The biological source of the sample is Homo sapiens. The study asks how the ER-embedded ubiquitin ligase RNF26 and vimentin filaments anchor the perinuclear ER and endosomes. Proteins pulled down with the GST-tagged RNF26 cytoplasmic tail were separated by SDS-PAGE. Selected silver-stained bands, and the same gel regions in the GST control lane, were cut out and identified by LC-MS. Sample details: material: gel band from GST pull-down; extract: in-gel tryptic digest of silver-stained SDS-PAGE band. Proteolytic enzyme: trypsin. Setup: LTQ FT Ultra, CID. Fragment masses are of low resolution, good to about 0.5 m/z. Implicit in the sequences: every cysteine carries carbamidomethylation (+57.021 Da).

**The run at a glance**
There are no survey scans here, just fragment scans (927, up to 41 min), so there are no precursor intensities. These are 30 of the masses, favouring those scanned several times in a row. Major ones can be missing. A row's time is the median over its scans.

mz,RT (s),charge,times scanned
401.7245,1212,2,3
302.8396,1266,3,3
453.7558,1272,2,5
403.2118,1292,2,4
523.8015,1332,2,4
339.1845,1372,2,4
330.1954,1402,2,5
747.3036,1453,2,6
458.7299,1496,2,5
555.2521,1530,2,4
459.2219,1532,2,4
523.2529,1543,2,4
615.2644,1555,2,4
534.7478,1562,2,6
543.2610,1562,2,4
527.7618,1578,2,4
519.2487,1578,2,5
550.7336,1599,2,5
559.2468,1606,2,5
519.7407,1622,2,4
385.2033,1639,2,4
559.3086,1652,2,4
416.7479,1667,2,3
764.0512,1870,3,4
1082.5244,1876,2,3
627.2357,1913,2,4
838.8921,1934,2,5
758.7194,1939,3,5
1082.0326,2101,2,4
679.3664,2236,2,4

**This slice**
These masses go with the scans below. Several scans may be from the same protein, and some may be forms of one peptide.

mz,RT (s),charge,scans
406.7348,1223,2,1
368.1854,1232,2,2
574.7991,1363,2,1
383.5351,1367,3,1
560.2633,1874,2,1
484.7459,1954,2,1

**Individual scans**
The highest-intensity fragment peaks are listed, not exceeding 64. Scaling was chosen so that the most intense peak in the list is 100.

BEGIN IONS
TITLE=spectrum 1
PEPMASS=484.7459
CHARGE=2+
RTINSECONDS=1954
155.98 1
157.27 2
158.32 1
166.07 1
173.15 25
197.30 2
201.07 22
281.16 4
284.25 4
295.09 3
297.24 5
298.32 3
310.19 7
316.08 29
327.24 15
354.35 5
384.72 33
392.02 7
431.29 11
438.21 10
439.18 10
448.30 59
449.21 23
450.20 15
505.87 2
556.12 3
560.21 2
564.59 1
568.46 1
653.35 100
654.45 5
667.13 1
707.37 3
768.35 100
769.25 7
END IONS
Candidate peptides:
  SLDPFFSR	confident, 99%
Protein: E3 ubiquitin-protein ligase HUWE1 (HUWE1, Q7Z6Z7)
What each peak is: y4 (556.12); y5 (653.35); y5++ (327.24); y6 (768.35); y6++ (384.72); b2 (201.07); b3 (316.08); b5 (560.21); b6 (707.37); a2 (173.15); y5 isotope (654.45); y6 isotope (769.25)

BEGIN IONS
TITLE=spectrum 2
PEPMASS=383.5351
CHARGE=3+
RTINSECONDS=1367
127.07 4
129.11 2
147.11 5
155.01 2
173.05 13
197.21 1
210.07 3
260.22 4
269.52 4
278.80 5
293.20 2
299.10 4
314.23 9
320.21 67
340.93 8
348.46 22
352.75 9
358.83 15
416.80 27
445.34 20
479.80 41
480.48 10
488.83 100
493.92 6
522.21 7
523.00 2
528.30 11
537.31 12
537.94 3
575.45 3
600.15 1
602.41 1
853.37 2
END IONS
Candidate peptides:
  GDSGTRDTVLK	confident, 99%
Protein: E3 ubiquitin-protein ligase HUWE1 (HUWE1, Q7Z6Z7)
What each peak is: y1 (147.11); y5 (575.45); y7++ (416.80); y9++ (488.83); b2 (173.05); y1-H2O (129.11); y9-H2O++ (479.80); y9-H2O+++ (320.21); y10-H2O++ (537.31); b2-H2O (155.01); b4-H2O (299.10); b6-H2O++ (278.80); b9++ or y8++ (445.34)

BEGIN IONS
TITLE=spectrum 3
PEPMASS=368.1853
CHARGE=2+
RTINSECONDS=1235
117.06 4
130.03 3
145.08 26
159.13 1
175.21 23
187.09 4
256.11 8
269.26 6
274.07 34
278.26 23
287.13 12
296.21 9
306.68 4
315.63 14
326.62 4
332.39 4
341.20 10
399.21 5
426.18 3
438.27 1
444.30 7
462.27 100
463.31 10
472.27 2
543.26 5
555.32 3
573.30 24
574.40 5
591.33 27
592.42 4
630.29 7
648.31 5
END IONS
Candidate peptides:
  SGETSVR	confident, 98%
Protein: E3 ubiquitin-protein ligase HUWE1 (HUWE1, Q7Z6Z7)
What each peak is: y1 (175.21); y4 (462.27); y5 (591.33); y5++ (296.21); y6 (648.31); b2 (145.08); b3 (274.07); y5-H2O (573.30); y5-H2O++ (287.13); y6-H2O (630.29); y6-H2O++ (315.63); b3-H2O (256.11); b6-H2O (543.26); a2 (117.06); y4 isotope (463.31); y5-H2O isotope (574.40); y5 isotope (592.42)

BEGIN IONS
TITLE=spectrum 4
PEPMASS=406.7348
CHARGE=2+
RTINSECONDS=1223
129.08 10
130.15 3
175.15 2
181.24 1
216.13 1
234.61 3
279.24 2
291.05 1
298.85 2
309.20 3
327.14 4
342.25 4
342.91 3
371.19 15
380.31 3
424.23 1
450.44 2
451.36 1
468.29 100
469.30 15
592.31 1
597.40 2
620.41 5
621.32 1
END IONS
Candidate peptides:
  ESKPPVR	confident, 99%
Protein: E3 ubiquitin-protein ligase HUWE1 (HUWE1, Q7Z6Z7) (or a close relative)
What each peak is: y1 (175.15); y3 (371.19); y4 (468.29); y4++ (234.61); y5++ (298.85); y6++ (342.25); b3-H2O (327.14); b6-H2O (620.41); y4 isotope (469.30)

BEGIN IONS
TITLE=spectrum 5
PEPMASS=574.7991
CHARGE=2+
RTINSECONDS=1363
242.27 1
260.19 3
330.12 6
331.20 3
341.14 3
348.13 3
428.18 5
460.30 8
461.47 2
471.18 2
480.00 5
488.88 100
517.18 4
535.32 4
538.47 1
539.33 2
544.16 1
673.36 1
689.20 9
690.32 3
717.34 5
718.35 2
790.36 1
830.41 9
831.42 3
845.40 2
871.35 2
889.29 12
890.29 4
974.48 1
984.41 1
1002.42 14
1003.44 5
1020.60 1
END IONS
Candidate peptides:
  GDSGTRDTVLK	confident, 98%
Protein: E3 ubiquitin-protein ligase HUWE1 (HUWE1, Q7Z6Z7)
What each peak is: y2 (260.19); y4 (460.30); y9++ (488.88); b7 (689.20); b8 (790.36); b9 (889.29); b10 (1002.42); y3-H2O (341.14); b10-H2O (984.41); y4 isotope (461.47); b7 isotope (690.32); b9 isotope (890.29); b10 isotope (1003.44)

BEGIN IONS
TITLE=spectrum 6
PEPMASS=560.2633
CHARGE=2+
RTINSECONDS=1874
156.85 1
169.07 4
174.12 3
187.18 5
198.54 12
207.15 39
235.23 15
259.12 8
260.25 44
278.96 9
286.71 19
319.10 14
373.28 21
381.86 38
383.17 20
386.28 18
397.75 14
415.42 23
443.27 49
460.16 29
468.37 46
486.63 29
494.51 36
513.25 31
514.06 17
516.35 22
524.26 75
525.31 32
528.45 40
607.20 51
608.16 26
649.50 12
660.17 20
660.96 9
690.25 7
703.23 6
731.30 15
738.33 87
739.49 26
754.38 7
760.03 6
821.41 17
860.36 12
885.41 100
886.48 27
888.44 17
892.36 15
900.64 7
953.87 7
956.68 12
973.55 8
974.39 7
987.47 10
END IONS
Candidate peptides:
  YAM(ox)MFAELK	leaning, 80%
  YAMM(ox)FAELK	doubtful, 20%
The doubt is over which residue is modified.
Protein: E3 ubiquitin-protein ligase HUWE1 (HUWE1, Q7Z6Z7)
What each peak is, taking the likeliest candidate: y2 (260.25); y4 (460.16); y5 (607.20); y6 (738.33); y7 (885.41); y7++ (443.27); b2 (235.23); b3 (381.86); b4 (513.25); b5 (660.17); b6 (731.30); b7 (860.36); b8 (973.55); a2 (207.15); a6 (703.23); y5 isotope (608.16); y6 isotope (739.49); y7 isotope (886.48)

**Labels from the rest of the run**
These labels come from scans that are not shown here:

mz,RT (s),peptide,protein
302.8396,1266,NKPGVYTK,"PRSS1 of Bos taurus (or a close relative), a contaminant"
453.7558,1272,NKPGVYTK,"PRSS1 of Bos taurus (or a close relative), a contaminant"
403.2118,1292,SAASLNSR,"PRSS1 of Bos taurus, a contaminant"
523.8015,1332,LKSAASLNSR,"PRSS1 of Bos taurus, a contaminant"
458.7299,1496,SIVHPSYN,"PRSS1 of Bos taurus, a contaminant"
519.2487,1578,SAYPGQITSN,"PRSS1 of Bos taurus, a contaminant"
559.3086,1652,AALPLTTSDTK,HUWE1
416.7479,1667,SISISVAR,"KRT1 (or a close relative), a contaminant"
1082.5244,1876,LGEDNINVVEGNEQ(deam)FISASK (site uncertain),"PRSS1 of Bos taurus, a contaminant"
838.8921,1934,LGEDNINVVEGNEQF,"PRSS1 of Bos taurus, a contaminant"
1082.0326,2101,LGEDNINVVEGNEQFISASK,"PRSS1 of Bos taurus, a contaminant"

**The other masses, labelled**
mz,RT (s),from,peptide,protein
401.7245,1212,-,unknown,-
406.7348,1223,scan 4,ESKPPVR,HUWE1 (or a close relative)
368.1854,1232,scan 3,SGETSVR,HUWE1
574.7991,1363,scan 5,GDSGTRDTVLK,HUWE1
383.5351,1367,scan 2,GDSGTRDTVLK,HUWE1
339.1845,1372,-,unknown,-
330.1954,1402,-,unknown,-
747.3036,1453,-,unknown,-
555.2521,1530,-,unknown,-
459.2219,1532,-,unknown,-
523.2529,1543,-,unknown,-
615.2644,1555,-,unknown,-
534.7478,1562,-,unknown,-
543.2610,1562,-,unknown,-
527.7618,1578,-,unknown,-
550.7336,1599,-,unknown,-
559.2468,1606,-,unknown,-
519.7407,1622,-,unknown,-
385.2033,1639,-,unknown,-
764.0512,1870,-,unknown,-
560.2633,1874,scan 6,YAM(ox)MFAELK (site uncertain),HUWE1
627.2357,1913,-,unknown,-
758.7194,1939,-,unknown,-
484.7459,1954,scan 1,SLDPFFSR,HUWE1
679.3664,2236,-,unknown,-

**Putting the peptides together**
- Scans 1, 2, 3, 4, 5 and 6: 5 peptides of E3 ubiquitin-protein ligase HUWE1 (HUWE1, Q7Z6Z7). These scans cover residues 1644-1650, 1791-1799, 3611-3621, 3895-3901 and 3930-3937 of its 4374 residues. 1 of the peptides could also come from a close relative.